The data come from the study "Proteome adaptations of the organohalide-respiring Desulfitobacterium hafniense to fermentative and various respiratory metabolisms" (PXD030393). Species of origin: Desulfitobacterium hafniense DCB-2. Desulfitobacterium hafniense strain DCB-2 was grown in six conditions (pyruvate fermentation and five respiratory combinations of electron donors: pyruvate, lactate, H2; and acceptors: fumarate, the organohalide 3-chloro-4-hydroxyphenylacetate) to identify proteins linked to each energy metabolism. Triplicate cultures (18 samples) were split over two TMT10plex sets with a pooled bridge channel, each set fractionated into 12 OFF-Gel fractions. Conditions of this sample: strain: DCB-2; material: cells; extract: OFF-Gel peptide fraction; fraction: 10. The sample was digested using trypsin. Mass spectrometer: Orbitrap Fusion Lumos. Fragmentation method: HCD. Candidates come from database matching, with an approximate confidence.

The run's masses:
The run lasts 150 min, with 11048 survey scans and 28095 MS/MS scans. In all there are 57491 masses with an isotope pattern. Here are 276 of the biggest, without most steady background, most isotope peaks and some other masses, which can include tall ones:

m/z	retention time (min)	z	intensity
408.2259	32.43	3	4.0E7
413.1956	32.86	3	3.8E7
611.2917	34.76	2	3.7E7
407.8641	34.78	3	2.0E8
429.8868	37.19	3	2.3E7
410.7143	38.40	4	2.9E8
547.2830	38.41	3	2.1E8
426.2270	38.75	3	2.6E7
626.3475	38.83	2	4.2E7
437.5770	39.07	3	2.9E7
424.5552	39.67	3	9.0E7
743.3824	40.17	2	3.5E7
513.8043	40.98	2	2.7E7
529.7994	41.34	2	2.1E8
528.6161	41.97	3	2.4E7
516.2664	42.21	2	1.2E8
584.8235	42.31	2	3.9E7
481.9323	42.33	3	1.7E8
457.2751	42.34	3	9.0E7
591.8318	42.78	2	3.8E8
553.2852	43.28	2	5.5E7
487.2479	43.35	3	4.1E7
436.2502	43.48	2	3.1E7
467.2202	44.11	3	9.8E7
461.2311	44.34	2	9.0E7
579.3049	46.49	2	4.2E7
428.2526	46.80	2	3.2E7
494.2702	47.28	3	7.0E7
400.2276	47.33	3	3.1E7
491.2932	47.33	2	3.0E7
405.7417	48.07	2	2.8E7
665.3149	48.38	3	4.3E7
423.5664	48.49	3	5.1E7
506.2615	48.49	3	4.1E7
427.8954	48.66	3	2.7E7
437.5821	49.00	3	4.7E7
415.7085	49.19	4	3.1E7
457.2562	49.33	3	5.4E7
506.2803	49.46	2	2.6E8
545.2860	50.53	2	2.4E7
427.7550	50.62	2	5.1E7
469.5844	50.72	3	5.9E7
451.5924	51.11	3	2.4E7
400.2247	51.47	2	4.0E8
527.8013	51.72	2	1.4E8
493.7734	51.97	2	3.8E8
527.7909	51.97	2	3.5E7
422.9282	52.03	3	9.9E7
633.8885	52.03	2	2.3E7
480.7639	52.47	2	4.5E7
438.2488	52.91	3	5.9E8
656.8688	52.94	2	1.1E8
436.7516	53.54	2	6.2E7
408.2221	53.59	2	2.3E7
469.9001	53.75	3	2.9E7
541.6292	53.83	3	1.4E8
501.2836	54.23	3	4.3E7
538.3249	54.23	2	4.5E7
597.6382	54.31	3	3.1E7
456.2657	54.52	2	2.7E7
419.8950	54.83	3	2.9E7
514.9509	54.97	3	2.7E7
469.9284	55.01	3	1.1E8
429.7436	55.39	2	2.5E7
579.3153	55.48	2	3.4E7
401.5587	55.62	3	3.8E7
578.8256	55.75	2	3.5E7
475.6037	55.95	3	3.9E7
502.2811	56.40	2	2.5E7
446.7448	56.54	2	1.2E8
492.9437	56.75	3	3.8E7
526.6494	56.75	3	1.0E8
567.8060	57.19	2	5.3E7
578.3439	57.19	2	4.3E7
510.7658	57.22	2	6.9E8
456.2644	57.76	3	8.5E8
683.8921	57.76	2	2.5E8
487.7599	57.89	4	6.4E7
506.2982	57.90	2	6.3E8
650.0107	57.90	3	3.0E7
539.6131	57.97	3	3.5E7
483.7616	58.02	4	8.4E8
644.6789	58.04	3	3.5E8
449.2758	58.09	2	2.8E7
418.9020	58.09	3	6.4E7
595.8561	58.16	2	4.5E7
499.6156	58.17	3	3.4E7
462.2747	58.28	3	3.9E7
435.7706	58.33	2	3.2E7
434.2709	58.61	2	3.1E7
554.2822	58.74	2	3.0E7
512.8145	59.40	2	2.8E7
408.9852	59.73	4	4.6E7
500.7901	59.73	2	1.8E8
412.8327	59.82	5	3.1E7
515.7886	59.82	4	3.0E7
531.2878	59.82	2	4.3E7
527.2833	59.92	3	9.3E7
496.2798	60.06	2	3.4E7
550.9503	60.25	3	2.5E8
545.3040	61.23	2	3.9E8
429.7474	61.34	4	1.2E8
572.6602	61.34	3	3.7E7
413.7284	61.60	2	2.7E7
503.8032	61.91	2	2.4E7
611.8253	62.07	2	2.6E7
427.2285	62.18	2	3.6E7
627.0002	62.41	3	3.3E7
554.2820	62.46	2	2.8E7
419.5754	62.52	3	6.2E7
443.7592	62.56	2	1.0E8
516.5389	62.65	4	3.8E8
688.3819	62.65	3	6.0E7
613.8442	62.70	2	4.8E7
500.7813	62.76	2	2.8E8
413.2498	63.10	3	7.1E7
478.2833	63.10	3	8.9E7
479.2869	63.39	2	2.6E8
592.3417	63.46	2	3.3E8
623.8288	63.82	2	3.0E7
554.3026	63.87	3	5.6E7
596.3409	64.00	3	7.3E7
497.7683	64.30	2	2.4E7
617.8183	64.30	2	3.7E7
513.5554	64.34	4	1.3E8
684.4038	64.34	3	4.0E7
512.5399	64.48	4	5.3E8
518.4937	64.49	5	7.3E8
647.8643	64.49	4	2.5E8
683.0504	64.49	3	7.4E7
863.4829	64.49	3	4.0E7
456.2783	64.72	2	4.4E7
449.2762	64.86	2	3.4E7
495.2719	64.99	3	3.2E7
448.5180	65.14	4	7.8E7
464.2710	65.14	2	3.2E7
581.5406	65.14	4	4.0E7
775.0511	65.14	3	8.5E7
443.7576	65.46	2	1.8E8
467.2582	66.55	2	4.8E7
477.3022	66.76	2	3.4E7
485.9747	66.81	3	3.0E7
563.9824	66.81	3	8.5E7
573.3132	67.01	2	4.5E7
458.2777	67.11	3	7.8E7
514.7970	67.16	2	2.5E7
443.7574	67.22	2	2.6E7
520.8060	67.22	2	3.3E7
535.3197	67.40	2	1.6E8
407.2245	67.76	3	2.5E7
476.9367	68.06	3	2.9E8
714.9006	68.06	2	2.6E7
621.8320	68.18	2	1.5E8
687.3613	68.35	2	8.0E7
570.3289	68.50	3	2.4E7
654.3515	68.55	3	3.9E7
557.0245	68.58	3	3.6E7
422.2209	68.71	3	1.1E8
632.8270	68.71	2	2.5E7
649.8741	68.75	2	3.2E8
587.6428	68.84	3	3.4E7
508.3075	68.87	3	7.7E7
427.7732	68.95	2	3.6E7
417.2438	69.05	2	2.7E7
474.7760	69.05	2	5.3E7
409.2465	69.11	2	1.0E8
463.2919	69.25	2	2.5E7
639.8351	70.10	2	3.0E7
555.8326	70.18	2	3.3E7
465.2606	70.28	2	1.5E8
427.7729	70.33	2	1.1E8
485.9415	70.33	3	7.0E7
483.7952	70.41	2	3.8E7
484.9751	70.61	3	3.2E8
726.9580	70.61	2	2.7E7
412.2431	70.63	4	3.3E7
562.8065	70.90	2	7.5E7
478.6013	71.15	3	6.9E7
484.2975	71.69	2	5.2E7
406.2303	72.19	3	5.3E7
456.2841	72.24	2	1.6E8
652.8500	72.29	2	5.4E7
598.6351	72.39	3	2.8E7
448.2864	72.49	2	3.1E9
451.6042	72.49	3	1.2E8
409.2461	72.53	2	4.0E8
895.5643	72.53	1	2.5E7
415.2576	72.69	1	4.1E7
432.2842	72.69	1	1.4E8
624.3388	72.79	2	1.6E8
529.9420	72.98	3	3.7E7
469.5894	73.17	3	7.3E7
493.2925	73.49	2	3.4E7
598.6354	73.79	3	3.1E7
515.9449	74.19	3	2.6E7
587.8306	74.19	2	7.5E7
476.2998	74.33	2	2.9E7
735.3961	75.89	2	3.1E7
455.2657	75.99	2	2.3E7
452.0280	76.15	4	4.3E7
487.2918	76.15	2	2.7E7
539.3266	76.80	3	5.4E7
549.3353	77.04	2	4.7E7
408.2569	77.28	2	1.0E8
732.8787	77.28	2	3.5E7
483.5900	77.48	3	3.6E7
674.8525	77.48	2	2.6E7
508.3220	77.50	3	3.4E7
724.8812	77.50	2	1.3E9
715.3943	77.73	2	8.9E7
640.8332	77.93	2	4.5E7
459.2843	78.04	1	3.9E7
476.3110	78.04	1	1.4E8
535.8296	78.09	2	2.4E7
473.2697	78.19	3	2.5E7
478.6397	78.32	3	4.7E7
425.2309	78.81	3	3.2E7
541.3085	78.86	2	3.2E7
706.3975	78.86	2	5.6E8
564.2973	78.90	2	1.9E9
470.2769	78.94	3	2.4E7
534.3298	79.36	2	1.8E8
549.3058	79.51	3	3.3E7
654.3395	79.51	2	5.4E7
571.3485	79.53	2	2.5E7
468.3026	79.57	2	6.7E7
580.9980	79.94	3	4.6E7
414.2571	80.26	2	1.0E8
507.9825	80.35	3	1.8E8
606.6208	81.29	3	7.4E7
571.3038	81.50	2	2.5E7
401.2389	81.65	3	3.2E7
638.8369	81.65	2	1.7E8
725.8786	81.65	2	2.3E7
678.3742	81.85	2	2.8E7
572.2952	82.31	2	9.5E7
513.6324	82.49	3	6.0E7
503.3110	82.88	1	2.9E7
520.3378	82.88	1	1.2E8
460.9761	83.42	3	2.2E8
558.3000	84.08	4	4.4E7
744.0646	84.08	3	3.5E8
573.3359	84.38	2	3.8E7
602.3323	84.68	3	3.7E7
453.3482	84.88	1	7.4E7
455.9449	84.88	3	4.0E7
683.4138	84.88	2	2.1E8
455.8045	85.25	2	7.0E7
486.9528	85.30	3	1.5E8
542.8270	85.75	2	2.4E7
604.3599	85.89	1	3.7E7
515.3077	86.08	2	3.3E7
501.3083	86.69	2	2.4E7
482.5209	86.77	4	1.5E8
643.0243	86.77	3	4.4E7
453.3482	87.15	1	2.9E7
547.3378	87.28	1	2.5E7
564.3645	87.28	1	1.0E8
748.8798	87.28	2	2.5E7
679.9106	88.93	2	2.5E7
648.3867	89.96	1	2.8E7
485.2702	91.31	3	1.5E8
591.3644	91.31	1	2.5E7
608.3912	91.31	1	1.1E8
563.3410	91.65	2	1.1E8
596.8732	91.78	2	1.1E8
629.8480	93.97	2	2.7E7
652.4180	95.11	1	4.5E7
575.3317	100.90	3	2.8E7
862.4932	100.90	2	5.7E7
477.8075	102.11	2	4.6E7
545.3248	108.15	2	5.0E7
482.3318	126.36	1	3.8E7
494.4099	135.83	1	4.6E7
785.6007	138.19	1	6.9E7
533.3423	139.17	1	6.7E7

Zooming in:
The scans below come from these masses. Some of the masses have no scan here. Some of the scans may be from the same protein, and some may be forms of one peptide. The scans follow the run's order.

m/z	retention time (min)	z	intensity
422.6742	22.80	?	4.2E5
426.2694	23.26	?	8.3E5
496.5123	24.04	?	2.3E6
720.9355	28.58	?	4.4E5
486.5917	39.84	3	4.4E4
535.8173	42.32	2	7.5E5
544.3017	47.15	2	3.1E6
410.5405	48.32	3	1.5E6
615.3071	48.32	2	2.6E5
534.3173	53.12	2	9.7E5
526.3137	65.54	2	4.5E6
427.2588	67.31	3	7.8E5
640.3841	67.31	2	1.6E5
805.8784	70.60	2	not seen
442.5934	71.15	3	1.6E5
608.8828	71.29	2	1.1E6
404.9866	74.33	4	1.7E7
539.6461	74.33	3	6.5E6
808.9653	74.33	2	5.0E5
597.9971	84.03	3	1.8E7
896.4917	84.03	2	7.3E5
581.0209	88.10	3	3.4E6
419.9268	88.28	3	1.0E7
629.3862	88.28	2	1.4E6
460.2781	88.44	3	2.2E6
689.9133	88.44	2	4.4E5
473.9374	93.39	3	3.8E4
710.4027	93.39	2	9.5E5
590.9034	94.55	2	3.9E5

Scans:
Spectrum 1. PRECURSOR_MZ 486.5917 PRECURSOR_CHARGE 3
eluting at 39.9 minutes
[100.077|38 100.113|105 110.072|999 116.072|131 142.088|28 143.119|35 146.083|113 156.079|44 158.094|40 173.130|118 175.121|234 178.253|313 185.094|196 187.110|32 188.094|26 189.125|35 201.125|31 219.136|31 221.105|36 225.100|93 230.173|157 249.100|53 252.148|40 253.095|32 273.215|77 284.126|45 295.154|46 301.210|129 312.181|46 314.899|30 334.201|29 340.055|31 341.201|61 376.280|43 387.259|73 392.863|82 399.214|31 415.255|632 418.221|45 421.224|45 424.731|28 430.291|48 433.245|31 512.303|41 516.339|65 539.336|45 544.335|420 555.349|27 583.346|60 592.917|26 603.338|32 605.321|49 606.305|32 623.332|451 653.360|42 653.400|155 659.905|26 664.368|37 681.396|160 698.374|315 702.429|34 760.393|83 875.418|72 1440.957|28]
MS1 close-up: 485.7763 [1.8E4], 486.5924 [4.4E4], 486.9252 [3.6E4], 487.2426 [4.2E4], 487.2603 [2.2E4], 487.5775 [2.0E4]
Ions assigned: no assignments
Sequence: none found

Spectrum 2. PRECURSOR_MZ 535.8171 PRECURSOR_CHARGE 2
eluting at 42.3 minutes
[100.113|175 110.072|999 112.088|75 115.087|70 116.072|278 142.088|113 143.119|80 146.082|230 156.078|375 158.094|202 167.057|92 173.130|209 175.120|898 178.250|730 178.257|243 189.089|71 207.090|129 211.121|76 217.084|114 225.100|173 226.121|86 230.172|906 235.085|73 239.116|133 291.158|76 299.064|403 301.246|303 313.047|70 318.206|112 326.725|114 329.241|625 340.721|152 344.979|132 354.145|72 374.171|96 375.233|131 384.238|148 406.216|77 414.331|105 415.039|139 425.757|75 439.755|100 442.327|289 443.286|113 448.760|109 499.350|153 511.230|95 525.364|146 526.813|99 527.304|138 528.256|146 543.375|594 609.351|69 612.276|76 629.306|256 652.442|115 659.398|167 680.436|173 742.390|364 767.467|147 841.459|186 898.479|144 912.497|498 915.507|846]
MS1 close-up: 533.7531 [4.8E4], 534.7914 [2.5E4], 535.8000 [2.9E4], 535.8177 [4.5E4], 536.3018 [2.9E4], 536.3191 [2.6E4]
Ions assigned:
- 175.120: y1 +R
- 528.256: y4 +HSE
- 629.306: y5 +T
- 742.390: y6 +I
- 329.241: b1 +[TMT6plex]-V
- 442.327: b2 +I
- 543.375: b3 +T
- 680.436: b4 +H
- 340.721: b4^2+
- 767.467: b5 +S
- 384.238: b5^2+
- 448.760: b6^2+ +E
- 158.094: y1-NH3
- 374.171: y3-NH3
- 511.230: y4-NH3
- 612.276: y5-NH3
- 525.364: b3-H2O
- 375.233: b5-H2O^2+
- 439.755: b6-H2O^2+
- 301.246: a1
- 414.331: a2
- 652.442: a4
- 526.813: parent-H2O^2+
- 527.304: parent-NH3^2+
- 189.089: SE-CO internal
- 207.090: HS-H2O internal
- 211.121: TH-CO internal
- 217.084: SE internal
- 225.100: HS internal
- 239.116: TH internal
- 354.145: HSE internal
- 110.072: imm. H
- 112.088: imm. R-NH3
- 230.172: cleaved tag
Sequence: [TMT6plex]-VITHSER (0.99)
Protein: Nitrate reductase (napA, B8G227)

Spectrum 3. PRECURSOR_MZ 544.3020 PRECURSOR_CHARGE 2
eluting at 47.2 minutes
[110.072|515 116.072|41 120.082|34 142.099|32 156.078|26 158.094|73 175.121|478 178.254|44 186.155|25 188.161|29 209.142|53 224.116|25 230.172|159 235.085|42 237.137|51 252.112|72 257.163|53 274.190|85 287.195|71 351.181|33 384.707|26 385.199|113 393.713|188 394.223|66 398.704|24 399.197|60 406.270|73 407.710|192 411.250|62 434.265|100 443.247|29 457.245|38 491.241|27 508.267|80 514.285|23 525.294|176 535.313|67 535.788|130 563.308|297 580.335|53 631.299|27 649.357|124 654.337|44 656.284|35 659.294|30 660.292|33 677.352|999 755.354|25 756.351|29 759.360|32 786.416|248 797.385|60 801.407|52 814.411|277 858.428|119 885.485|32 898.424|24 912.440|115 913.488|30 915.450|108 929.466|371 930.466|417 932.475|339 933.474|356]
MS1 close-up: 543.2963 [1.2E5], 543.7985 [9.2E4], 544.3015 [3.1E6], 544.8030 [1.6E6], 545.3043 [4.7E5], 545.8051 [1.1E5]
Ions assigned:
- 175.121: y1 +R
- 274.190: y2 +V
- 411.250: y3 +H
- 525.294: y4 +N
- 654.337: y5 +E
- 801.407: y6 +F
- 287.195: b1 +[TMT6plex]-G
- 434.265: b2 +F
- 563.308: b3 +E
- 677.352: b4 +N
- 814.411: b5 +H
- 407.710: b5^2+
- 913.488: b6 +V
- 457.245: b6^2+
- 158.094: y1-NH3
- 257.163: y2-NH3
- 394.223: y3-NH3
- 508.267: y4-NH3
- 797.385: b5-NH3
- 398.704: b5-H2O^2+
- 399.197: b5-NH3^2+
- 406.270: a2
- 535.313: a3
- 649.357: a4
- 786.416: a5
- 885.485: a6
- 535.788: parent-NH3^2+
- 209.142: HV-CO internal
- 224.116: NH-CO internal
- 237.137: HV internal
- 252.112: NH internal
- 351.181: NHV internal
- 110.072: imm. H
- 120.082: imm. F
- 230.172: cleaved tag
Sequence: [TMT6plex]-GFENHVR (0.99)
Protein: PEP-utilising protein mobile region (Dhaf_4241, B8FUH8)

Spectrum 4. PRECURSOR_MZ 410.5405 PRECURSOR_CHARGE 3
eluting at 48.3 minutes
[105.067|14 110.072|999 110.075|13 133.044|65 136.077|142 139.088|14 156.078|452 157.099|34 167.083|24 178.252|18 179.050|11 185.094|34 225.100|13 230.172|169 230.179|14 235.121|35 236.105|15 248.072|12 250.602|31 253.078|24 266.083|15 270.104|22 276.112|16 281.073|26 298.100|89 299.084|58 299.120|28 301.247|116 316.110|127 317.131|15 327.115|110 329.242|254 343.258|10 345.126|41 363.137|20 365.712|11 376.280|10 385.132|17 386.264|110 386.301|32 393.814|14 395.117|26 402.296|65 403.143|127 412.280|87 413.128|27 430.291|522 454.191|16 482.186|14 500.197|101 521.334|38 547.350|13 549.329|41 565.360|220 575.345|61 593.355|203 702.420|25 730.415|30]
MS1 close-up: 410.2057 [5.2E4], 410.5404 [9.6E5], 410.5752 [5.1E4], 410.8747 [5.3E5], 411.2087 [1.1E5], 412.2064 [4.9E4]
Ions assigned:
- 156.078: y1 +H
- 316.110: y2 +C[Carbamidomethyl]
- 403.143: y3 +S
- 500.197: y4 +P
- 250.602: y4^2+
- 329.242: b1 +[TMT6plex]-V
- 430.291: b2 +T
- 593.355: b3 +Y
- 730.415: b4 +H
- 365.712: b4^2+
- 298.100: y2-H2O
- 385.132: y3-H2O
- 482.186: y4-H2O
- 412.280: b2-H2O
- 575.345: b3-H2O
- 301.247: a1
- 402.296: a2
- 565.360: a3
- 702.420: a4
- 157.099: PS-CO internal
- 167.083: PS-H2O internal
- 185.094: PS internal
- 235.121: HP internal
- 248.072: SC[Carbamidomethyl] internal
- 327.115: PSC[Carbamidomethyl]-H2O internal
- 345.126: PSC[Carbamidomethyl] internal
- 110.072: imm. H
- 133.044: imm. C(cam)
- 136.077: imm. Y
- 230.172: cleaved tag
Sequence: [TMT6plex]-VTYHPSC[Carbamidomethyl]H (0.99)
Protein: Cysteine-rich domain-containing protein (Dhaf_3259, B8G1M5)

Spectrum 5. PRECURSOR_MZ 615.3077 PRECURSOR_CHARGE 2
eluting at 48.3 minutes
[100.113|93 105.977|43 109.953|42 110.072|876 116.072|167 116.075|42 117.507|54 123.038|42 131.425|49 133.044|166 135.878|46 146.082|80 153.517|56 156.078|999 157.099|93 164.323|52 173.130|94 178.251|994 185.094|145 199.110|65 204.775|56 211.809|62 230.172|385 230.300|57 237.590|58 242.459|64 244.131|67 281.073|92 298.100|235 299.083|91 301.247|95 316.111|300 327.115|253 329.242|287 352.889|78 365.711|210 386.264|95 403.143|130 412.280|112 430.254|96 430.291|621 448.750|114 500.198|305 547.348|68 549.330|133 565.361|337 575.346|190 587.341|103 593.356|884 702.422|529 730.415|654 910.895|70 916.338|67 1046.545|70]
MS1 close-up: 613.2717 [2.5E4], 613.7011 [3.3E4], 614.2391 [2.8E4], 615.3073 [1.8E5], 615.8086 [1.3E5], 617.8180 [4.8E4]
Same neutral mass as scan 4, in a different charge state and at about the same time. Recurring here: that scan's b2, b3, b4, b4^2+, y1, y2, y3 and y4.
Ions assigned:
- 156.078: y1 +H
- 316.111: y2 +C[Carbamidomethyl]
- 403.143: y3 +S
- 500.198: y4 +P
- 329.242: b1 +[TMT6plex]-V
- 430.291: b2 +T
- 593.356: b3 +Y
- 730.415: b4 +H
- 365.711: b4^2+
- 298.100: y2-H2O
- 412.280: b2-H2O
- 575.346: b3-H2O
- 448.750: b6-H2O^2+
- 301.247: a1
- 565.361: a3
- 702.422: a4
- 157.099: PS-CO internal
- 185.094: PS internal
- 110.072: imm. H
- 133.044: imm. C(cam)
- 230.172: cleaved tag
Sequence: [TMT6plex]-VTYHPSC[Carbamidomethyl]H (0.99)
Protein: Cysteine-rich domain-containing protein (Dhaf_3259, B8G1M5)

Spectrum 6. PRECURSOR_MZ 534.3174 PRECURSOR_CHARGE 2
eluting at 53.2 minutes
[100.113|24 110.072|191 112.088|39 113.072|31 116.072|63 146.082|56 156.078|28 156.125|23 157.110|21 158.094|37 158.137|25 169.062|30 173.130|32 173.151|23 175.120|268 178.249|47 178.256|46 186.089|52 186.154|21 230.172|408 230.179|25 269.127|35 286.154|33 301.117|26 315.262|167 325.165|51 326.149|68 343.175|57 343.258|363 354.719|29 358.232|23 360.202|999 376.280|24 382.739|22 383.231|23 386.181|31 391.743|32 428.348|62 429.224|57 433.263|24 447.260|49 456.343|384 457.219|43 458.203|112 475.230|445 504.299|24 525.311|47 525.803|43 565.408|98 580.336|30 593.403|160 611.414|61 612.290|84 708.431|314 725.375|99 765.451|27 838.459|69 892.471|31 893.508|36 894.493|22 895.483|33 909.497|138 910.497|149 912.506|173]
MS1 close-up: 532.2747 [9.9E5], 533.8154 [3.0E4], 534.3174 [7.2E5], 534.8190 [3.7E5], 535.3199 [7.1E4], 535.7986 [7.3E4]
Ions assigned:
- 175.120: y1 +R
- 360.202: y3 +GQ
- 475.230: y4 +N[Deamidated]
- 612.290: y5 +H
- 725.375: y6 +L
- 343.258: b1 +[TMT6plex]-L
- 456.343: b2 +L
- 593.403: b3 +H
- 708.431: b4 +N[Deamidated]
- 354.719: b4^2+
- 765.451: b5 +G
- 383.231: b5^2+
- 893.508: b6 +Q
- 447.260: b6^2+
- 157.110: y1-H2O
- 158.094: y1-NH3
- 286.154: y2-NH3
- 343.175: y3-NH3
- 457.219: y4-H2O
- 458.203: y4-NH3
- 315.262: a1
- 428.348: a2
- 565.408: a3
- 525.311: parent-H2O^2+
- 525.803: parent-NH3^2+
- 186.089: GQ internal
- 301.117: N[Deamidated]GQ internal
- 110.072: imm. H
- 112.088: imm. R-NH3
- 230.172: cleaved tag
Sequence: [TMT6plex]-LLHN[Deamidated]GQR (0.99)
Protein: PEP-utilising protein mobile region (Dhaf_4241, B8FUH8)

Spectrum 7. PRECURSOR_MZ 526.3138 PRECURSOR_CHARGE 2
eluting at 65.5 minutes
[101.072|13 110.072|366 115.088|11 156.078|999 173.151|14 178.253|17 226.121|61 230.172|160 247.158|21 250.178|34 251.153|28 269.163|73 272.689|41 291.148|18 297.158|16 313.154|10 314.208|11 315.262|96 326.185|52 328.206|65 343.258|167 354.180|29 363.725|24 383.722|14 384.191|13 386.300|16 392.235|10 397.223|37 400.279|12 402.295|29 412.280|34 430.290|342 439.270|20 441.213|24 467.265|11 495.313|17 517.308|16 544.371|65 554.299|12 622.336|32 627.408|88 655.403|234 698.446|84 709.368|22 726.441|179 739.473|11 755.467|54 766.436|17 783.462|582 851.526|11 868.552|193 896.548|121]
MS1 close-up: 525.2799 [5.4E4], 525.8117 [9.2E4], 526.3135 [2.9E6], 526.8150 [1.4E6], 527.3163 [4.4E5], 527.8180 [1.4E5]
Ions assigned:
- 156.078: y1 +H
- 269.163: y2 +L
- 326.185: y3 +G
- 397.223: y4 +A
- 622.336: y6 +PQ
- 709.368: y7 +S
- 343.258: b1 +[TMT6plex]-I
- 430.290: b2 +S
- 655.403: b4 +PQ
- 726.441: b5 +A
- 783.462: b6 +G
- 896.548: b7 +L
- 251.153: y2-H2O
- 412.280: b2-H2O
- 766.436: b6-NH3
- 315.262: a1
- 402.295: a2
- 627.408: a4
- 698.446: a5
- 755.467: a6
- 868.552: a7
- 517.308: parent-H2O^2+
- 226.121: PQ internal
- 297.158: PQA internal
- 313.154: SPQ internal
- 354.180: PQAG internal
- 384.191: SPQA internal
- 467.265: PQAGL internal
- 101.072: imm. Q
- 110.072: imm. H
- 230.172: cleaved tag
Sequence: [TMT6plex]-ISPQAGLH (0.99)
Protein: Nitrate reductase (napA, B8G227)

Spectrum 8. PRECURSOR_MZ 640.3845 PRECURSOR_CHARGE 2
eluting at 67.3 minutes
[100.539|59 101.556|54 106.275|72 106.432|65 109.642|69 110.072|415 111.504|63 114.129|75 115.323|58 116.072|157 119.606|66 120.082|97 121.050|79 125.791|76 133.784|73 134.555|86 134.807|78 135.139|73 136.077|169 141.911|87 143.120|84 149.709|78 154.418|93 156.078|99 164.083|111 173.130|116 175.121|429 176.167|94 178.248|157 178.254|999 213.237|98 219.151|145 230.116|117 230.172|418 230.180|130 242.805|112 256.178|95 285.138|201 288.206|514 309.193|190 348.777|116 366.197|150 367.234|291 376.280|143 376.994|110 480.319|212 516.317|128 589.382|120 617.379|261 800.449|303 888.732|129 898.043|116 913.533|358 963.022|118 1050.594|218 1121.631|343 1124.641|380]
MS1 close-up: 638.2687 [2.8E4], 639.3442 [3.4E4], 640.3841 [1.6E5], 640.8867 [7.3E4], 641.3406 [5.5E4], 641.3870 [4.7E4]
Ions assigned:
- 175.121: y1 +R
- 288.206: y2 +I
- 516.317: y4 +VE
- 800.449: y6 +HF
- 913.533: y7 +I
- 367.234: b1 +[TMT6plex]-H
- 480.319: b2 +I
- 617.379: b3 +H
- 589.382: a3
- 110.072: imm. H
- 120.082: imm. F
- 230.172: cleaved tag
Sequence: [TMT6plex]-HIHFVEIR (0.98)
Protein: Helicase domain protein (Dhaf_0637, B8FV56)

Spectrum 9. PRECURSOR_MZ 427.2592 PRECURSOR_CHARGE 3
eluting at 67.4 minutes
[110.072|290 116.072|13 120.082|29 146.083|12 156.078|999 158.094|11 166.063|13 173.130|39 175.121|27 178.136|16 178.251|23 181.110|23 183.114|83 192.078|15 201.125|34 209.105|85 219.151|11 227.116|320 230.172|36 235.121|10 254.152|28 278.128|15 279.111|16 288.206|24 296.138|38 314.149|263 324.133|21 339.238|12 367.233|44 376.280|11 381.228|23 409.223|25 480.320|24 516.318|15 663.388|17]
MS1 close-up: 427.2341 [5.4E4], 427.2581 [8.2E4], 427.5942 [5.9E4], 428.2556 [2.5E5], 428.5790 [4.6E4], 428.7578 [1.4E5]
The same neutral mass as scan 8, at another charge and at about the same time. Recurring here: scan 8's b1, b2, y1, y2 and y4.
Ions assigned:
- 175.121: y1 +R
- 288.206: y2 +I
- 516.318: y4 +VE
- 663.388: y5 +F
- 367.233: b1 +[TMT6plex]-H
- 480.320: b2 +I
- 158.094: y1-NH3
- 339.238: a1
- 110.072: imm. H
- 120.082: imm. F
- 230.172: cleaved tag
Sequence: [TMT6plex]-HIHFVEIR (0.99)
Protein: Helicase domain protein (Dhaf_0637, B8FV56)

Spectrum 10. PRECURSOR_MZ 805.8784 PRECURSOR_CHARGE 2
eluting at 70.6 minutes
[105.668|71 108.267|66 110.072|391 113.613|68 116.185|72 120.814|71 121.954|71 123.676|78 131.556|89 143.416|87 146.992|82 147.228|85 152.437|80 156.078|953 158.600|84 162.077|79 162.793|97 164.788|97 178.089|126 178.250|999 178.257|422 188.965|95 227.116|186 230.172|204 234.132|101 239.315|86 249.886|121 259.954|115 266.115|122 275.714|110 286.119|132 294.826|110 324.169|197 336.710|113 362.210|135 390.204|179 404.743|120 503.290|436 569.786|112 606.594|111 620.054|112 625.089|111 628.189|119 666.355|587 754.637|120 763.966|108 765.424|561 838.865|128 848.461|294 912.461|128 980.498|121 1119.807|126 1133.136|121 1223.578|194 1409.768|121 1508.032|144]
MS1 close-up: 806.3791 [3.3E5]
Ions assigned:
- 156.078: y1 +H
- 227.116: y2 +A
- 324.169: y3 +P
- 390.204: b1 +[TMT6plex]-C[Carbamidomethyl]
- 503.290: b2 +L
- 666.355: b3 +Y
- 765.424: b4 +V
- 912.461: b5 +M[Oxidation]
- 848.461: b5-CH4SO
- 362.210: a1
- 110.072: imm. H
- 230.172: cleaved tag
Sequence: [TMT6plex]-C[Carbamidomethyl]LYVM[Oxidation]C[Carbamidomethyl]TNPAH (0.99)
Protein: Nitrate reductase (napA, B8G227)

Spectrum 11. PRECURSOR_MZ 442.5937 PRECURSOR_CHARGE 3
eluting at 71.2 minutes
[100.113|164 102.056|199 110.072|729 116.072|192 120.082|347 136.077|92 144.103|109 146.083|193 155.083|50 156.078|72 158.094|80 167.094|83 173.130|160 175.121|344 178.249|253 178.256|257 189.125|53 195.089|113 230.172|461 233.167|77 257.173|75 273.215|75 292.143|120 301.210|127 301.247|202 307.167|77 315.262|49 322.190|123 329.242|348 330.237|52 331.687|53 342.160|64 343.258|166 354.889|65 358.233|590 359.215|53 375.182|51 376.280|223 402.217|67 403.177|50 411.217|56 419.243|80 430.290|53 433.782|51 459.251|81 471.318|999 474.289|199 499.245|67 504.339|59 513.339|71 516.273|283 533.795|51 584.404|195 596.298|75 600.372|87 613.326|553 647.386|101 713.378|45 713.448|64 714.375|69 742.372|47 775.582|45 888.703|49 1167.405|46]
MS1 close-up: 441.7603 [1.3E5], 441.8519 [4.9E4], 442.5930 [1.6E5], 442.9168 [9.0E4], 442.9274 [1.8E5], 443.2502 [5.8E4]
Ions assigned:
- 175.121: y1 +R
- 322.190: y2 +F
- 459.251: y3 +H
- 516.273: y4 +G
- 613.326: y5 +P
- 307.167: y5^2+
- 742.372: y6 +E
- 301.210: b1 +[TMT6plex]-A
- 358.233: b2 +G
- 471.318: b3 +I
- 584.404: b4 +I
- 713.448: b5 +E
- 158.094: y1-NH3
- 499.245: y4-NH3
- 596.298: y5-NH3
- 273.215: a1
- 330.237: a2
- 155.083: PG internal
- 167.094: GH-CO internal
- 195.089: GH internal
- 292.143: PGH internal
- 342.160: GHF internal
- 102.056: imm. E
- 110.072: imm. H
- 120.082: imm. F
- 230.172: cleaved tag
Sequence: [TMT6plex]-AGIIEPGHFR (0.99)
Protein: NADH dehydrogenase (Ubiquinone) 30 kDa subunit (Dhaf_4284, B8FUL9)

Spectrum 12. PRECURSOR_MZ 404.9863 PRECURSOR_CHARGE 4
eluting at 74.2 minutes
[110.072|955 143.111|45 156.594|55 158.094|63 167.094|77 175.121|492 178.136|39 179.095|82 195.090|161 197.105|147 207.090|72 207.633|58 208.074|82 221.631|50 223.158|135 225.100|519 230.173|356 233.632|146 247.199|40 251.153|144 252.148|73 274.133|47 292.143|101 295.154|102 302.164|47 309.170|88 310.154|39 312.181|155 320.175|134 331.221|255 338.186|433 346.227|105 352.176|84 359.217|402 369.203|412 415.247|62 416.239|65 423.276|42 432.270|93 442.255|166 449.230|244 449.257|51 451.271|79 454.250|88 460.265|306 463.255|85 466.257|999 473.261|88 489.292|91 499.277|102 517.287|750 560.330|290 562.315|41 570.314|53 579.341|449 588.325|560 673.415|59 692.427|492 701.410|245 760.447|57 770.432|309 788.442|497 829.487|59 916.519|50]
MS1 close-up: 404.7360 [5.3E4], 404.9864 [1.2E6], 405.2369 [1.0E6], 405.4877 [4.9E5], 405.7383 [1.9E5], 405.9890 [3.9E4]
Ions assigned:
- 175.121: y1 +R
- 312.181: y2 +H
- 156.594: y2^2+
- 369.203: y3 +G
- 466.257: y4 +P
- 233.632: y4^2+
- 579.341: y5 +L
- 692.427: y6 +L
- 829.487: y7 +H
- 415.247: y7^2+
- 916.519: y8 +S
- 359.217: b1 +[TMT6plex]-E
- 460.265: b2 +T
- 517.287: b3 +G
- 588.325: b4 +A
- 701.410: b5 +L
- 788.442: b6 +S
- 463.255: b7^2+ +H
- 158.094: y1-NH3
- 295.154: y2-NH3
- 352.176: y3-NH3
- 449.230: y4-NH3
- 562.315: y5-NH3
- 442.255: b2-H2O
- 499.277: b3-H2O
- 570.314: b4-H2O
- 770.432: b6-H2O
- 454.250: b7-H2O^2+
- 331.221: a1
- 432.270: a2
- 489.292: a3
- 560.330: a4
- 673.415: a5
- 760.447: a6
- 167.094: GH-CO internal
- 195.090: GH internal
- 197.105: SH-CO internal
- 207.090: SH-H2O internal
- 223.158: HL-CO internal
- 225.100: SH internal
- 251.153: HL internal
- 292.143: PGH internal
- 320.175: LSH-H2O internal
- 338.186: LSH internal
- 451.271: LSHL internal
- 110.072: imm. H
- 230.173: cleaved tag
Sequence: [TMT6plex]-ETGALSHLLPGHR (0.99)
Protein: Nitrate reductase (napA, B8G227)

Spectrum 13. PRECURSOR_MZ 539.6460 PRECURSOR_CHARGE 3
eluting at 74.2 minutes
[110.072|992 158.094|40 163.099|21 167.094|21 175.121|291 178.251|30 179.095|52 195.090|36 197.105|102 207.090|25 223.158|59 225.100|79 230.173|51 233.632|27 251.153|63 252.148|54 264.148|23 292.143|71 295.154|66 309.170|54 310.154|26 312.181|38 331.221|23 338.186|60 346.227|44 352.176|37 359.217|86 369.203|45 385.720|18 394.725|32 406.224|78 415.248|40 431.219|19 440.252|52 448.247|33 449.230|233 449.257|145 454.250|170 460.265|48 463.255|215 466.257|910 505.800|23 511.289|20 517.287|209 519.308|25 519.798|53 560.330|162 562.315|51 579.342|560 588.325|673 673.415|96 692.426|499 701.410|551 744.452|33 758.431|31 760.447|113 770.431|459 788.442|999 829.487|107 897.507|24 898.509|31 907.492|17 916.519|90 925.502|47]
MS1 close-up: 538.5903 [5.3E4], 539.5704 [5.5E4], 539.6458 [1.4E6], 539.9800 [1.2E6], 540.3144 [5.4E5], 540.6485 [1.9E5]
Same neutral mass as scan 12, at another charge and at about the same time. Shared peaks include that scan's y3, y4, y4^2+, y5, y6, y7, y7^2+ and y8.
Ions assigned:
- 175.121: y1 +R
- 312.181: y2 +H
- 369.203: y3 +G
- 466.257: y4 +P
- 233.632: y4^2+
- 579.342: y5 +L
- 692.426: y6 +L
- 829.487: y7 +H
- 415.248: y7^2+
- 916.519: y8 +S
- 359.217: b1 +[TMT6plex]-E
- 460.265: b2 +T
- 517.287: b3 +G
- 588.325: b4 +A
- 701.410: b5 +L
- 788.442: b6 +S
- 925.502: b7 +H
- 463.255: b7^2+
- 519.798: b8^2+ +L
- 158.094: y1-NH3
- 295.154: y2-NH3
- 352.176: y3-NH3
- 448.247: y4-H2O
- 449.230: y4-NH3
- 562.315: y5-NH3
- 898.509: y8-H2O
- 770.431: b6-H2O
- 907.492: b7-H2O
- 454.250: b7-H2O^2+
- 331.221: a1
- 560.330: a4
- 673.415: a5
- 760.447: a6
- 897.507: a7
- 167.094: GH-CO internal
- 195.090: GH internal
- 197.105: SH-CO internal
- 207.090: SH-H2O internal
- 223.158: HL-CO internal
- 225.100: SH internal
- 251.153: HL internal
- 292.143: PGH internal
- 338.186: LSH internal
- 110.072: imm. H
- 230.173: cleaved tag
Sequence: [TMT6plex]-ETGALSHLLPGHR (0.99)
Protein: Nitrate reductase (napA, B8G227)

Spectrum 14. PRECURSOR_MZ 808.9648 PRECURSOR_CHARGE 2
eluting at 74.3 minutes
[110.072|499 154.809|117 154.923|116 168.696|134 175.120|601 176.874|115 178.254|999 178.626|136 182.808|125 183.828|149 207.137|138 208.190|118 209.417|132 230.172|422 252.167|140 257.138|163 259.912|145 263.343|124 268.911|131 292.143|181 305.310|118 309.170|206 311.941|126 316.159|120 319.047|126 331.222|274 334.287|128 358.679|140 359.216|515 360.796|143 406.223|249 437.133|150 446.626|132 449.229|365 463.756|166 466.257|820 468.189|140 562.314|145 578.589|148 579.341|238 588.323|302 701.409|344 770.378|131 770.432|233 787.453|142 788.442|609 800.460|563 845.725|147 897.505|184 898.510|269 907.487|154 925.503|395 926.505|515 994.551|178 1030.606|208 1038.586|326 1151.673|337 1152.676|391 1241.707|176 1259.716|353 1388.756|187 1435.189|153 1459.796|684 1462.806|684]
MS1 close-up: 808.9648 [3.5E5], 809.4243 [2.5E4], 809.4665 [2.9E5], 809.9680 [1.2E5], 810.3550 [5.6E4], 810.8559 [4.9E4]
The same neutral mass as scan 12, in a different charge state and at about the same time. Shared peaks include scan 12's b1, b4, b5, b6, y1, y4 and y5.
Ions assigned:
- 175.120: y1 +R
- 466.257: y4 +PGH
- 579.341: y5 +L
- 359.216: b1 +[TMT6plex]-E
- 588.323: b4 +TGA
- 701.409: b5 +L
- 788.442: b6 +S
- 925.503: b7 +H
- 1038.586: b8 +L
- 1151.673: b9 +L
- 449.229: y4-NH3
- 562.314: y5-NH3
- 898.510: y8-H2O
- 770.432: b6-H2O
- 907.487: b7-H2O
- 331.222: a1
- 897.505: a7
- 292.143: PGH internal
- 110.072: imm. H
- 230.172: cleaved tag
- 1152.676: b9 iso1
Sequence: [TMT6plex]-ETGALSHLLPGHR (0.99)
Protein: Nitrate reductase (napA, B8G227)

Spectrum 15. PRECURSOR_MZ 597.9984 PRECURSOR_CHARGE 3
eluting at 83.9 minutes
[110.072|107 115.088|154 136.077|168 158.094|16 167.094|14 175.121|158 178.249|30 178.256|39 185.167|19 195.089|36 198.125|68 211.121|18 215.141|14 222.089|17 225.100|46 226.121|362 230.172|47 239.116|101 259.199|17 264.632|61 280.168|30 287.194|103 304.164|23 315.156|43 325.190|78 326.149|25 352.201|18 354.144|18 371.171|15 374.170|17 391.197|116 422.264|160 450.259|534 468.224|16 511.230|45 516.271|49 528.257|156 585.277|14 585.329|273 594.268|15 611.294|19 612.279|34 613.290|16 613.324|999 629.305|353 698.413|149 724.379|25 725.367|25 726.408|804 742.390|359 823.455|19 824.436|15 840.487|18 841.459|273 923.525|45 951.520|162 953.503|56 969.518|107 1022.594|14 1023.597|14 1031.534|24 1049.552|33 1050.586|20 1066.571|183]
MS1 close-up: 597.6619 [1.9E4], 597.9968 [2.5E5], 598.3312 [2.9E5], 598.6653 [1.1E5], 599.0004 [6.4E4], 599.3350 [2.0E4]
Relative to scan 2, the neutral mass is about 721.35 Da heavier. Recurring here: that scan's y1, y4, y5 and y6. Moved by the same mass: that scan's b1 to 1050.586 (b7 here).
Ions assigned:
- 175.121: y1 +R
- 304.164: y2 +E
- 391.197: y3 +S
- 528.257: y4 +H
- 264.632: y4^2+
- 629.305: y5 +T
- 315.156: y5^2+
- 742.390: y6 +I
- 841.459: y7 +V
- 969.518: y8 +Q
- 1066.571: y9 +P
- 287.194: b1 +[TMT6plex]-G
- 450.259: b2 +Y
- 613.324: b3 +Y
- 726.408: b4 +L
- 823.455: b5 +P
- 951.520: b6 +Q
- 1050.586: b7 +V
- 158.094: y1-NH3
- 374.170: y3-NH3
- 511.230: y4-NH3
- 611.294: y5-H2O
- 612.279: y5-NH3
- 724.379: y6-H2O
- 725.367: y6-NH3
- 824.436: y7-NH3
- 1049.552: y9-NH3
- 259.199: a1
- 422.264: a2
- 585.329: a3
- 698.413: a4
- 923.525: a6
- 1022.594: a7
- 198.125: PQ-CO internal
- 211.121: TH-CO internal
- 215.141: IT internal
- 225.100: HS internal
- 226.121: PQ internal
- 239.116: TH internal
- 325.190: PQV internal
- 326.149: THS internal
- 352.201: ITH internal
- 354.144: HSE internal
- 110.072: imm. H
- 136.077: imm. Y
- 230.172: cleaved tag
- 1023.597: a7 iso1
Sequence: [TMT6plex]-GYYLPQVITHSER (0.99)
Protein: Nitrate reductase (napA, B8G227)

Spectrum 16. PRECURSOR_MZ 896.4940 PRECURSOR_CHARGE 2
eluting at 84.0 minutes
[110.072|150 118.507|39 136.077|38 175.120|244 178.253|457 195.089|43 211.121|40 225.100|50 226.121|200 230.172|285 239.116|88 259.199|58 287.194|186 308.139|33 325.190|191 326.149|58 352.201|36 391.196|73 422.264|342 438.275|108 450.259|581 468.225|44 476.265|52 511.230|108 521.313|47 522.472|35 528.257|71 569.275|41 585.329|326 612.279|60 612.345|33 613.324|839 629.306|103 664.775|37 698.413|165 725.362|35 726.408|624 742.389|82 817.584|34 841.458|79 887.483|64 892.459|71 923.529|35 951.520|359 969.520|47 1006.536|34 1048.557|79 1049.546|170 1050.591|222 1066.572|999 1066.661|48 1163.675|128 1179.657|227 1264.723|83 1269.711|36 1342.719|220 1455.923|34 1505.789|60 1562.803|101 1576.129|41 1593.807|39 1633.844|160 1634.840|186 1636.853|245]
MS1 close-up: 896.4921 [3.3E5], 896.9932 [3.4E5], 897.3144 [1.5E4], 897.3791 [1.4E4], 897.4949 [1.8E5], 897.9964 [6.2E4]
Same neutral mass as scan 15, in a different charge state and at about the same time. Shared peaks include that scan's y1, y3, y4, y5, y6, y7, y8 and y9.
Ions assigned:
- 175.120: y1 +R
- 391.196: y3 +SE
- 528.257: y4 +H
- 629.306: y5 +T
- 742.389: y6 +I
- 841.458: y7 +V
- 969.520: y8 +Q
- 1066.572: y9 +P
- 1179.657: y10 +L
- 1342.719: y11 +Y
- 1505.789: y12 +Y
- 287.194: b1 +[TMT6plex]-G
- 450.259: b2 +Y
- 613.324: b3 +Y
- 726.408: b4 +L
- 951.520: b6 +PQ
- 1050.591: b7 +V
- 1163.675: b8 +I
- 1264.723: b9 +T
- 511.230: y4-NH3
- 612.279: y5-NH3
- 725.362: y6-NH3
- 1048.557: y9-H2O
- 1049.546: y9-NH3
- 259.199: a1
- 422.264: a2
- 585.329: a3
- 698.413: a4
- 923.529: a6
- 887.483: parent-H2O^2+
- 211.121: TH-CO internal
- 225.100: HS internal
- 226.121: PQ internal
- 239.116: TH internal
- 308.139: THS-H2O internal
- 325.190: PQV internal
- 326.149: THS internal
- 352.201: ITH internal
- 438.275: LPQV internal
- 110.072: imm. H
- 136.077: imm. Y
- 230.172: cleaved tag
Sequence: [TMT6plex]-GYYLPQVITHSER (0.99)
Protein: Nitrate reductase (napA, B8G227)

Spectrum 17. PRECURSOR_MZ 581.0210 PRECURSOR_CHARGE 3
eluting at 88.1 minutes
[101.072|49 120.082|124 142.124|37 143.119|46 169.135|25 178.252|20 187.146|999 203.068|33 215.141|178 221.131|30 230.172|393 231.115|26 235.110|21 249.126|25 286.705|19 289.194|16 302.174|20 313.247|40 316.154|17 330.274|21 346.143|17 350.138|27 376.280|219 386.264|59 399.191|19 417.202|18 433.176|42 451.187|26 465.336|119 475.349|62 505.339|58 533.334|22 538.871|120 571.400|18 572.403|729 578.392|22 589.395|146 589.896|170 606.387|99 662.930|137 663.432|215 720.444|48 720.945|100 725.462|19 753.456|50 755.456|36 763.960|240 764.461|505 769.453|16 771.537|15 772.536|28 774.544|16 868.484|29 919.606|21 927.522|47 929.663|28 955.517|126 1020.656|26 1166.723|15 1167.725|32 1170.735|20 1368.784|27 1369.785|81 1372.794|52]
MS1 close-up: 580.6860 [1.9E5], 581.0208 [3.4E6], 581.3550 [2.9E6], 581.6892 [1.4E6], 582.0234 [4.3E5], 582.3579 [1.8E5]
Ions assigned:
- 376.280: y1 +K[TMT6plex]
- 475.349: y2 +V
- 572.403: y3 +P
- 286.705: y3^2+
- 120.082: imm. F
- 230.172: cleaved tag
Sequence: [TMT6plex]-RFLRDDHPVK[TMT6plex] (0.55)
Protein: RNA polymerase sigma factor (Dhaf_3442, B8FPM8), if the peptide is right

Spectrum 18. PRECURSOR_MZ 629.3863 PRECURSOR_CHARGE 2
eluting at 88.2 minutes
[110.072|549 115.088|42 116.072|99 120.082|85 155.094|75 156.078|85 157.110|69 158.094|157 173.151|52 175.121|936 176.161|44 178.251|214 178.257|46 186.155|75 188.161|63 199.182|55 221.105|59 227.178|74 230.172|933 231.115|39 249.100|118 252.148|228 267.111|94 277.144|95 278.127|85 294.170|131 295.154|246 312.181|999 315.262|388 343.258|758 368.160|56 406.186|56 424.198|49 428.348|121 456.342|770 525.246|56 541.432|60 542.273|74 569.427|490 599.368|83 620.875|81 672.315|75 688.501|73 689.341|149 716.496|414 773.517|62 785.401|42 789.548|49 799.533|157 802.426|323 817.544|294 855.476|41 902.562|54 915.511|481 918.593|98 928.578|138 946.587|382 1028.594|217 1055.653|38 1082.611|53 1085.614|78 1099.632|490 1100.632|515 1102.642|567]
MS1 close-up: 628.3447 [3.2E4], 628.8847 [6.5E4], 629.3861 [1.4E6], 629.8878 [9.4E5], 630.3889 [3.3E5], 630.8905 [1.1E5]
Ions assigned:
- 175.121: y1 +R
- 312.181: y2 +H
- 542.273: y4 +TE
- 689.341: y5 +F
- 802.426: y6 +I
- 915.511: y7 +I
- 343.258: b1 +[TMT6plex]-L
- 456.342: b2 +I
- 569.427: b3 +I
- 716.496: b4 +F
- 817.544: b5 +T
- 946.587: b6 +E
- 157.110: y1-H2O
- 158.094: y1-NH3
- 294.170: y2-H2O
- 295.154: y2-NH3
- 424.198: y3-NH3
- 525.246: y4-NH3
- 672.315: y5-NH3
- 785.401: y6-NH3
- 799.533: b5-H2O
- 928.578: b6-H2O
- 315.262: a1
- 428.348: a2
- 541.432: a3
- 688.501: a4
- 789.548: a5
- 918.593: a6
- 620.875: parent-NH3^2+
- 199.182: II-CO internal
- 227.178: II internal
- 249.100: EH-H2O internal
- 267.111: EH internal
- 368.160: TEH internal
- 110.072: imm. H
- 120.082: imm. F
- 230.172: cleaved tag
Sequence: [TMT6plex]-LIIFTEHR (0.99)
Protein: Helicase domain protein (Dhaf_0637, B8FV56)

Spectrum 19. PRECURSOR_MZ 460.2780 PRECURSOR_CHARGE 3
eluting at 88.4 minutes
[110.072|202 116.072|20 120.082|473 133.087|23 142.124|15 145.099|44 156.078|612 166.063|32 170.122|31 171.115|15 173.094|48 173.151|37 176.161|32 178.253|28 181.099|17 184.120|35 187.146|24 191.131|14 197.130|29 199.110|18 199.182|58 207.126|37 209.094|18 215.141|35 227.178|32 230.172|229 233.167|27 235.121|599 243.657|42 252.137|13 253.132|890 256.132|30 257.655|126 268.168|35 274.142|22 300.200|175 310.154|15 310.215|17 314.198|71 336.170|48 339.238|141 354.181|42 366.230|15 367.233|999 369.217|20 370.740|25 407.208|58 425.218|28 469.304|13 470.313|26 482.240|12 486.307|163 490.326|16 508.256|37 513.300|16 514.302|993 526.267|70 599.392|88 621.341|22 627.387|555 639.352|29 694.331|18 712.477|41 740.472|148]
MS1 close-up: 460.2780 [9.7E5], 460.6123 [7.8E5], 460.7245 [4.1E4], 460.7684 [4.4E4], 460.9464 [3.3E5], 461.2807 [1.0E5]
Ions assigned:
- 156.078: y1 +H
- 253.132: y2 +P
- 354.181: y3 +T
- 425.218: y4 +A
- 526.267: y5 +T
- 639.352: y6 +L
- 367.233: b1 +[TMT6plex]-H
- 184.120: b1^2+
- 514.302: b2 +F
- 257.655: b2^2+
- 627.387: b3 +L
- 314.198: b3^2+
- 740.472: b4 +L
- 370.740: b4^2+
- 235.121: y2-H2O
- 336.170: y3-H2O
- 407.208: y4-H2O
- 508.256: y5-H2O
- 621.341: y6-H2O
- 339.238: a1
- 486.307: a2
- 599.392: a3
- 712.477: a4
- 145.099: TA-CO internal
- 171.115: TP-CO internal
- 173.094: TA internal
- 181.099: TP-H2O internal
- 187.146: LT-CO internal
- 197.130: LT-H2O internal
- 199.110: TP internal
- 199.182: LL-CO internal
- 215.141: LT internal
- 227.178: LL internal
- 256.132: TAT-H2O internal
- 274.142: TAT internal
- 110.072: imm. H
- 120.082: imm. F
- 230.172: cleaved tag
Sequence: [TMT6plex]-HFLLLTATPH (0.99)
Protein: Helicase domain protein (Dhaf_0637, B8FV56)

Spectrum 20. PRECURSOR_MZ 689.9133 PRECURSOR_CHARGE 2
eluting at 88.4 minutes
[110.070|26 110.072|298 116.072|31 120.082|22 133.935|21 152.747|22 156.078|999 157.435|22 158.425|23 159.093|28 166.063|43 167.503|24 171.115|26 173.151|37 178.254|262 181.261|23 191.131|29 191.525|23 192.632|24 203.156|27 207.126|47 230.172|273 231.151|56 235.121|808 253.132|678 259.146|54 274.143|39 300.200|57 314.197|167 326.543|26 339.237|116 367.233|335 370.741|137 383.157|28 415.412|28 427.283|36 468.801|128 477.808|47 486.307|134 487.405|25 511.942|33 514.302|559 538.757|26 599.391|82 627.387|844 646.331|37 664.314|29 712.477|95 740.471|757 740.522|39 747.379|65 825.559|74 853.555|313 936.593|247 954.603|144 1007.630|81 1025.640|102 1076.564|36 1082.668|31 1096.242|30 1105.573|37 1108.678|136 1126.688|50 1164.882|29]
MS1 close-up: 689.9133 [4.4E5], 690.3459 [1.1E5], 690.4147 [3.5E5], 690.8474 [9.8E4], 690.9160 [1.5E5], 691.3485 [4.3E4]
The same neutral mass as scan 19, at another charge and at about the same time. Recurring here: scan 19's b1, b2, b3, b4, y1 and y2.
Ions assigned:
- 156.078: y1 +H
- 253.132: y2 +P
- 367.233: b1 +[TMT6plex]-H
- 514.302: b2 +F
- 627.387: b3 +L
- 740.471: b4 +L
- 853.555: b5 +L
- 427.283: b5^2+
- 954.603: b6 +T
- 477.808: b6^2+
- 1025.640: b7 +A
- 1126.688: b8 +T
- 235.121: y2-H2O
- 936.593: b6-H2O
- 468.801: b6-H2O^2+
- 1007.630: b7-H2O
- 1108.678: b8-H2O
- 339.237: a1
- 486.307: a2
- 599.391: a3
- 712.477: a4
- 825.559: a5
- 274.143: TAT internal
- 110.072: imm. H
- 120.082: imm. F
- 230.172: cleaved tag
Sequence: [TMT6plex]-HFLLLTATPH (0.99)
Protein: Helicase domain protein (Dhaf_0637, B8FV56)

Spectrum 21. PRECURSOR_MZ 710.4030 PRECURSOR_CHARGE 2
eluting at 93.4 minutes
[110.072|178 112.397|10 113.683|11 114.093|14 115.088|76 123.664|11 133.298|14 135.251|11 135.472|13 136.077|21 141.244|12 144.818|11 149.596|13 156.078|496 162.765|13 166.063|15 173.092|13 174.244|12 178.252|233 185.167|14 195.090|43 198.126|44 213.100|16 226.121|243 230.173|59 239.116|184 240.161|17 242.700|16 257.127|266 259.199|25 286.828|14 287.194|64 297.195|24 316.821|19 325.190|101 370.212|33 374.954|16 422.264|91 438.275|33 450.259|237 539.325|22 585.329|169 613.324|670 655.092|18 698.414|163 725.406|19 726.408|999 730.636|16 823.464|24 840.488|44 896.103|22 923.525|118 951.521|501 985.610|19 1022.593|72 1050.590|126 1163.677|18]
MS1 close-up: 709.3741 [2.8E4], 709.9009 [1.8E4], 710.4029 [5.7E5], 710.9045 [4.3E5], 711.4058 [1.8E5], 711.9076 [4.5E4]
Relative to scan 15, the neutral mass is about 372.18 Da lighter. Recurring here: that scan's b1, b2, b3, b4, b5, b6 and b7. Moved by the same mass: scan 15's y4 to 156.078 (y1 here), y5 to 257.127 (y2 here), y6 to 370.212 (y3 here).
Ions assigned:
- 156.078: y1 +H
- 257.127: y2 +T
- 370.212: y3 +I
- 287.194: b1 +[TMT6plex]-G
- 450.259: b2 +Y
- 613.324: b3 +Y
- 726.408: b4 +L
- 823.464: b5 +P
- 951.521: b6 +Q
- 1050.590: b7 +V
- 1163.677: b8 +I
- 239.116: y2-H2O
- 259.199: a1
- 422.264: a2
- 585.329: a3
- 698.414: a4
- 923.525: a6
- 1022.593: a7
- 198.126: PQ-CO internal
- 226.121: PQ internal
- 325.190: PQV internal
- 438.275: LPQV internal
- 539.325: PQVIT internal
- 110.072: imm. H
- 136.077: imm. Y
- 230.173: cleaved tag
Sequence: [TMT6plex]-GYYLPQVITH (0.99)
Protein: Nitrate reductase (napA, B8G227)

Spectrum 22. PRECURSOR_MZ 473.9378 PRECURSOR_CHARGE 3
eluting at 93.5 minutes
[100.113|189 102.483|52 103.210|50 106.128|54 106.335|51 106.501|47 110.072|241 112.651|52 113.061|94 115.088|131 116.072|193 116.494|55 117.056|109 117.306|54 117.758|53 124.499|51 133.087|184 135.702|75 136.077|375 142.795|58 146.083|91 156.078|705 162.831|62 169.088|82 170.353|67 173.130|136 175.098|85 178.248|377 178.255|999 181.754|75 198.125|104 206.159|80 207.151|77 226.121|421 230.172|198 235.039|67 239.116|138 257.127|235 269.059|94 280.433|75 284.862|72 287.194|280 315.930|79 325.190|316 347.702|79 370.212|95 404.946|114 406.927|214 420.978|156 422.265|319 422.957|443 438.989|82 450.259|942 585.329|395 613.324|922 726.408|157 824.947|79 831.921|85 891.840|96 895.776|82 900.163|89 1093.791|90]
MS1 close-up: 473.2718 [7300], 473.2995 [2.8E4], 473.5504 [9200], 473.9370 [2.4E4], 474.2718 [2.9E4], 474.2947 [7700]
The same neutral mass as scan 21, in a different charge state and at about the same time. Shared peaks include scan 21's b1, b2, b3, b4, y1, y2 and y3.
Ions assigned:
- 156.078: y1 +H
- 257.127: y2 +T
- 370.212: y3 +I
- 347.702: y6^2+ +PQV
- 287.194: b1 +[TMT6plex]-G
- 450.259: b2 +Y
- 613.324: b3 +Y
- 726.408: b4 +L
- 239.116: y2-H2O
- 422.265: a2
- 585.329: a3
- 198.125: PQ-CO internal
- 226.121: PQ internal
- 325.190: PQV internal
- 110.072: imm. H
- 136.077: imm. Y
- 230.172: cleaved tag
Sequence: [TMT6plex]-GYYLPQVITH (0.99)
Protein: Nitrate reductase (napA, B8G227)

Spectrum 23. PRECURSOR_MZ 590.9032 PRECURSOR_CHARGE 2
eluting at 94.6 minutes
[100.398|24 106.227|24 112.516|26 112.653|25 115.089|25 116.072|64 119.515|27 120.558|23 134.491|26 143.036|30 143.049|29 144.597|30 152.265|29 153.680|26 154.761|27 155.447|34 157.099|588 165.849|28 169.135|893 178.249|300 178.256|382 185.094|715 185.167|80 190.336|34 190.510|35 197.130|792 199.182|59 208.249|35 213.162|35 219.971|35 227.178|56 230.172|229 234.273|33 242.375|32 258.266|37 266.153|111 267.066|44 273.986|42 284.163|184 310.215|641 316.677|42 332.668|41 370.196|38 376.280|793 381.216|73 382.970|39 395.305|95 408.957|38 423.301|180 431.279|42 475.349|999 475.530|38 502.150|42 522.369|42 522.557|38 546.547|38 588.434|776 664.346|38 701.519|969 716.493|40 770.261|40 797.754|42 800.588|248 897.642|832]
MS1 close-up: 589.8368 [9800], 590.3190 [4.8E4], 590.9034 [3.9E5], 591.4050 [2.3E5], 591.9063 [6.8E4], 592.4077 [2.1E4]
Ions assigned:
- 376.280: y1 +K[TMT6plex]
- 475.349: y2 +V
- 588.434: y3 +L
- 701.519: y4 +L
- 800.588: y5 +V
- 897.642: y6 +P
- 185.094: b2 +SP
- 284.163: b3 +V
- 381.216: b4 +P
- 266.153: b3-H2O
- 157.099: a2
- 169.135: PV-CO internal
- 185.167: VL-CO internal
- 197.130: PV internal
- 199.182: LL-CO internal
- 213.162: VL internal
- 227.178: LL internal
- 310.215: PVL internal
- 423.301: PVLL internal
- 522.369: PVLLV internal
- 230.172: cleaved tag
Sequence: SPVPVLLVK[TMT6plex] (0.99)
Protein: UspA domain protein (Dhaf_0384, B8G1S8)

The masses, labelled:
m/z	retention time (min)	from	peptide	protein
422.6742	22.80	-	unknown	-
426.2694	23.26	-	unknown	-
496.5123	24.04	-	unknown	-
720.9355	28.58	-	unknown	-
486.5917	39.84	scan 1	unknown	-
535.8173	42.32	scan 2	[TMT6plex]-VITHSER	napA
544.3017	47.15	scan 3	[TMT6plex]-GFENHVR	PEP-utilising protein mobile region (B8FUH8)
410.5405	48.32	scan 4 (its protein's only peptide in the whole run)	[TMT6plex]-VTYHPSC[Carbamidomethyl]H	Cysteine-rich domain-containing protein (B8G1M5) (rests on one peptide)
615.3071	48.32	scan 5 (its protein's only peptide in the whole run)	[TMT6plex]-VTYHPSC[Carbamidomethyl]H	Cysteine-rich domain-containing protein (B8G1M5) (rests on one peptide)
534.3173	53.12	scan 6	[TMT6plex]-LLHN[Deamidated]GQR	PEP-utilising protein mobile region (B8FUH8)
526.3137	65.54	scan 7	[TMT6plex]-ISPQAGLH	napA
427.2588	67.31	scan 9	[TMT6plex]-HIHFVEIR	Helicase domain protein (B8FV56)
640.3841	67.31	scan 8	[TMT6plex]-HIHFVEIR	Helicase domain protein (B8FV56)
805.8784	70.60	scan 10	[TMT6plex]-C[Carbamidomethyl]LYVM[Oxidation]C[Carbamidomethyl]TNPAH	napA
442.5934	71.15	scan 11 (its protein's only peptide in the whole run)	[TMT6plex]-AGIIEPGHFR	NADH dehydrogenase (Ubiquinone) 30 kDa subunit (B8FUL9) (rests on one peptide)
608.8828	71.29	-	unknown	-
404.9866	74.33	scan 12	[TMT6plex]-ETGALSHLLPGHR	napA
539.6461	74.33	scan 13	[TMT6plex]-ETGALSHLLPGHR	napA
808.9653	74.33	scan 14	[TMT6plex]-ETGALSHLLPGHR	napA
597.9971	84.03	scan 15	[TMT6plex]-GYYLPQVITHSER	napA
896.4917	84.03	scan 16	[TMT6plex]-GYYLPQVITHSER	napA
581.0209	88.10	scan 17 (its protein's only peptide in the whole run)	[TMT6plex]-RFLRDDHPVK[TMT6plex] (uncertain)	RNA polymerase sigma factor (B8FPM8), if the peptide is right (rests on one peptide)
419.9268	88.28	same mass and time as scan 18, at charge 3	[TMT6plex]-LIIFTEHR	Helicase domain protein (B8FV56)
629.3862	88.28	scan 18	[TMT6plex]-LIIFTEHR	Helicase domain protein (B8FV56)
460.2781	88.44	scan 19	[TMT6plex]-HFLLLTATPH	Helicase domain protein (B8FV56)
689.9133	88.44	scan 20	[TMT6plex]-HFLLLTATPH	Helicase domain protein (B8FV56)
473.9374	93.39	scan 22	[TMT6plex]-GYYLPQVITH	napA
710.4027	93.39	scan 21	[TMT6plex]-GYYLPQVITH	napA
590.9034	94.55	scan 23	SPVPVLLVK[TMT6plex]	UspA domain protein (B8G1S8)

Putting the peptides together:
- Scans 2, 7, 10, 12, 13, 14, 15, 16, 21 and 22: 6 peptides of Nitrate reductase (napA, B8G227). These scans cover residues 93-105, 396-408, 430-437 and 452-462 of its 758 residues.
- Scans 3 and 6: 2 peptides of PEP-utilising protein mobile region (Dhaf_4241, B8FUH8). These scans cover residues 106-112 and 540-546 of its 560 residues.
- Scans 8, 9, 18, 19 and 20: 3 peptides of Helicase domain protein (Dhaf_0637, B8FV56). These scans cover residues 262-271, 501-508 and 857-864 of its 1168 residues.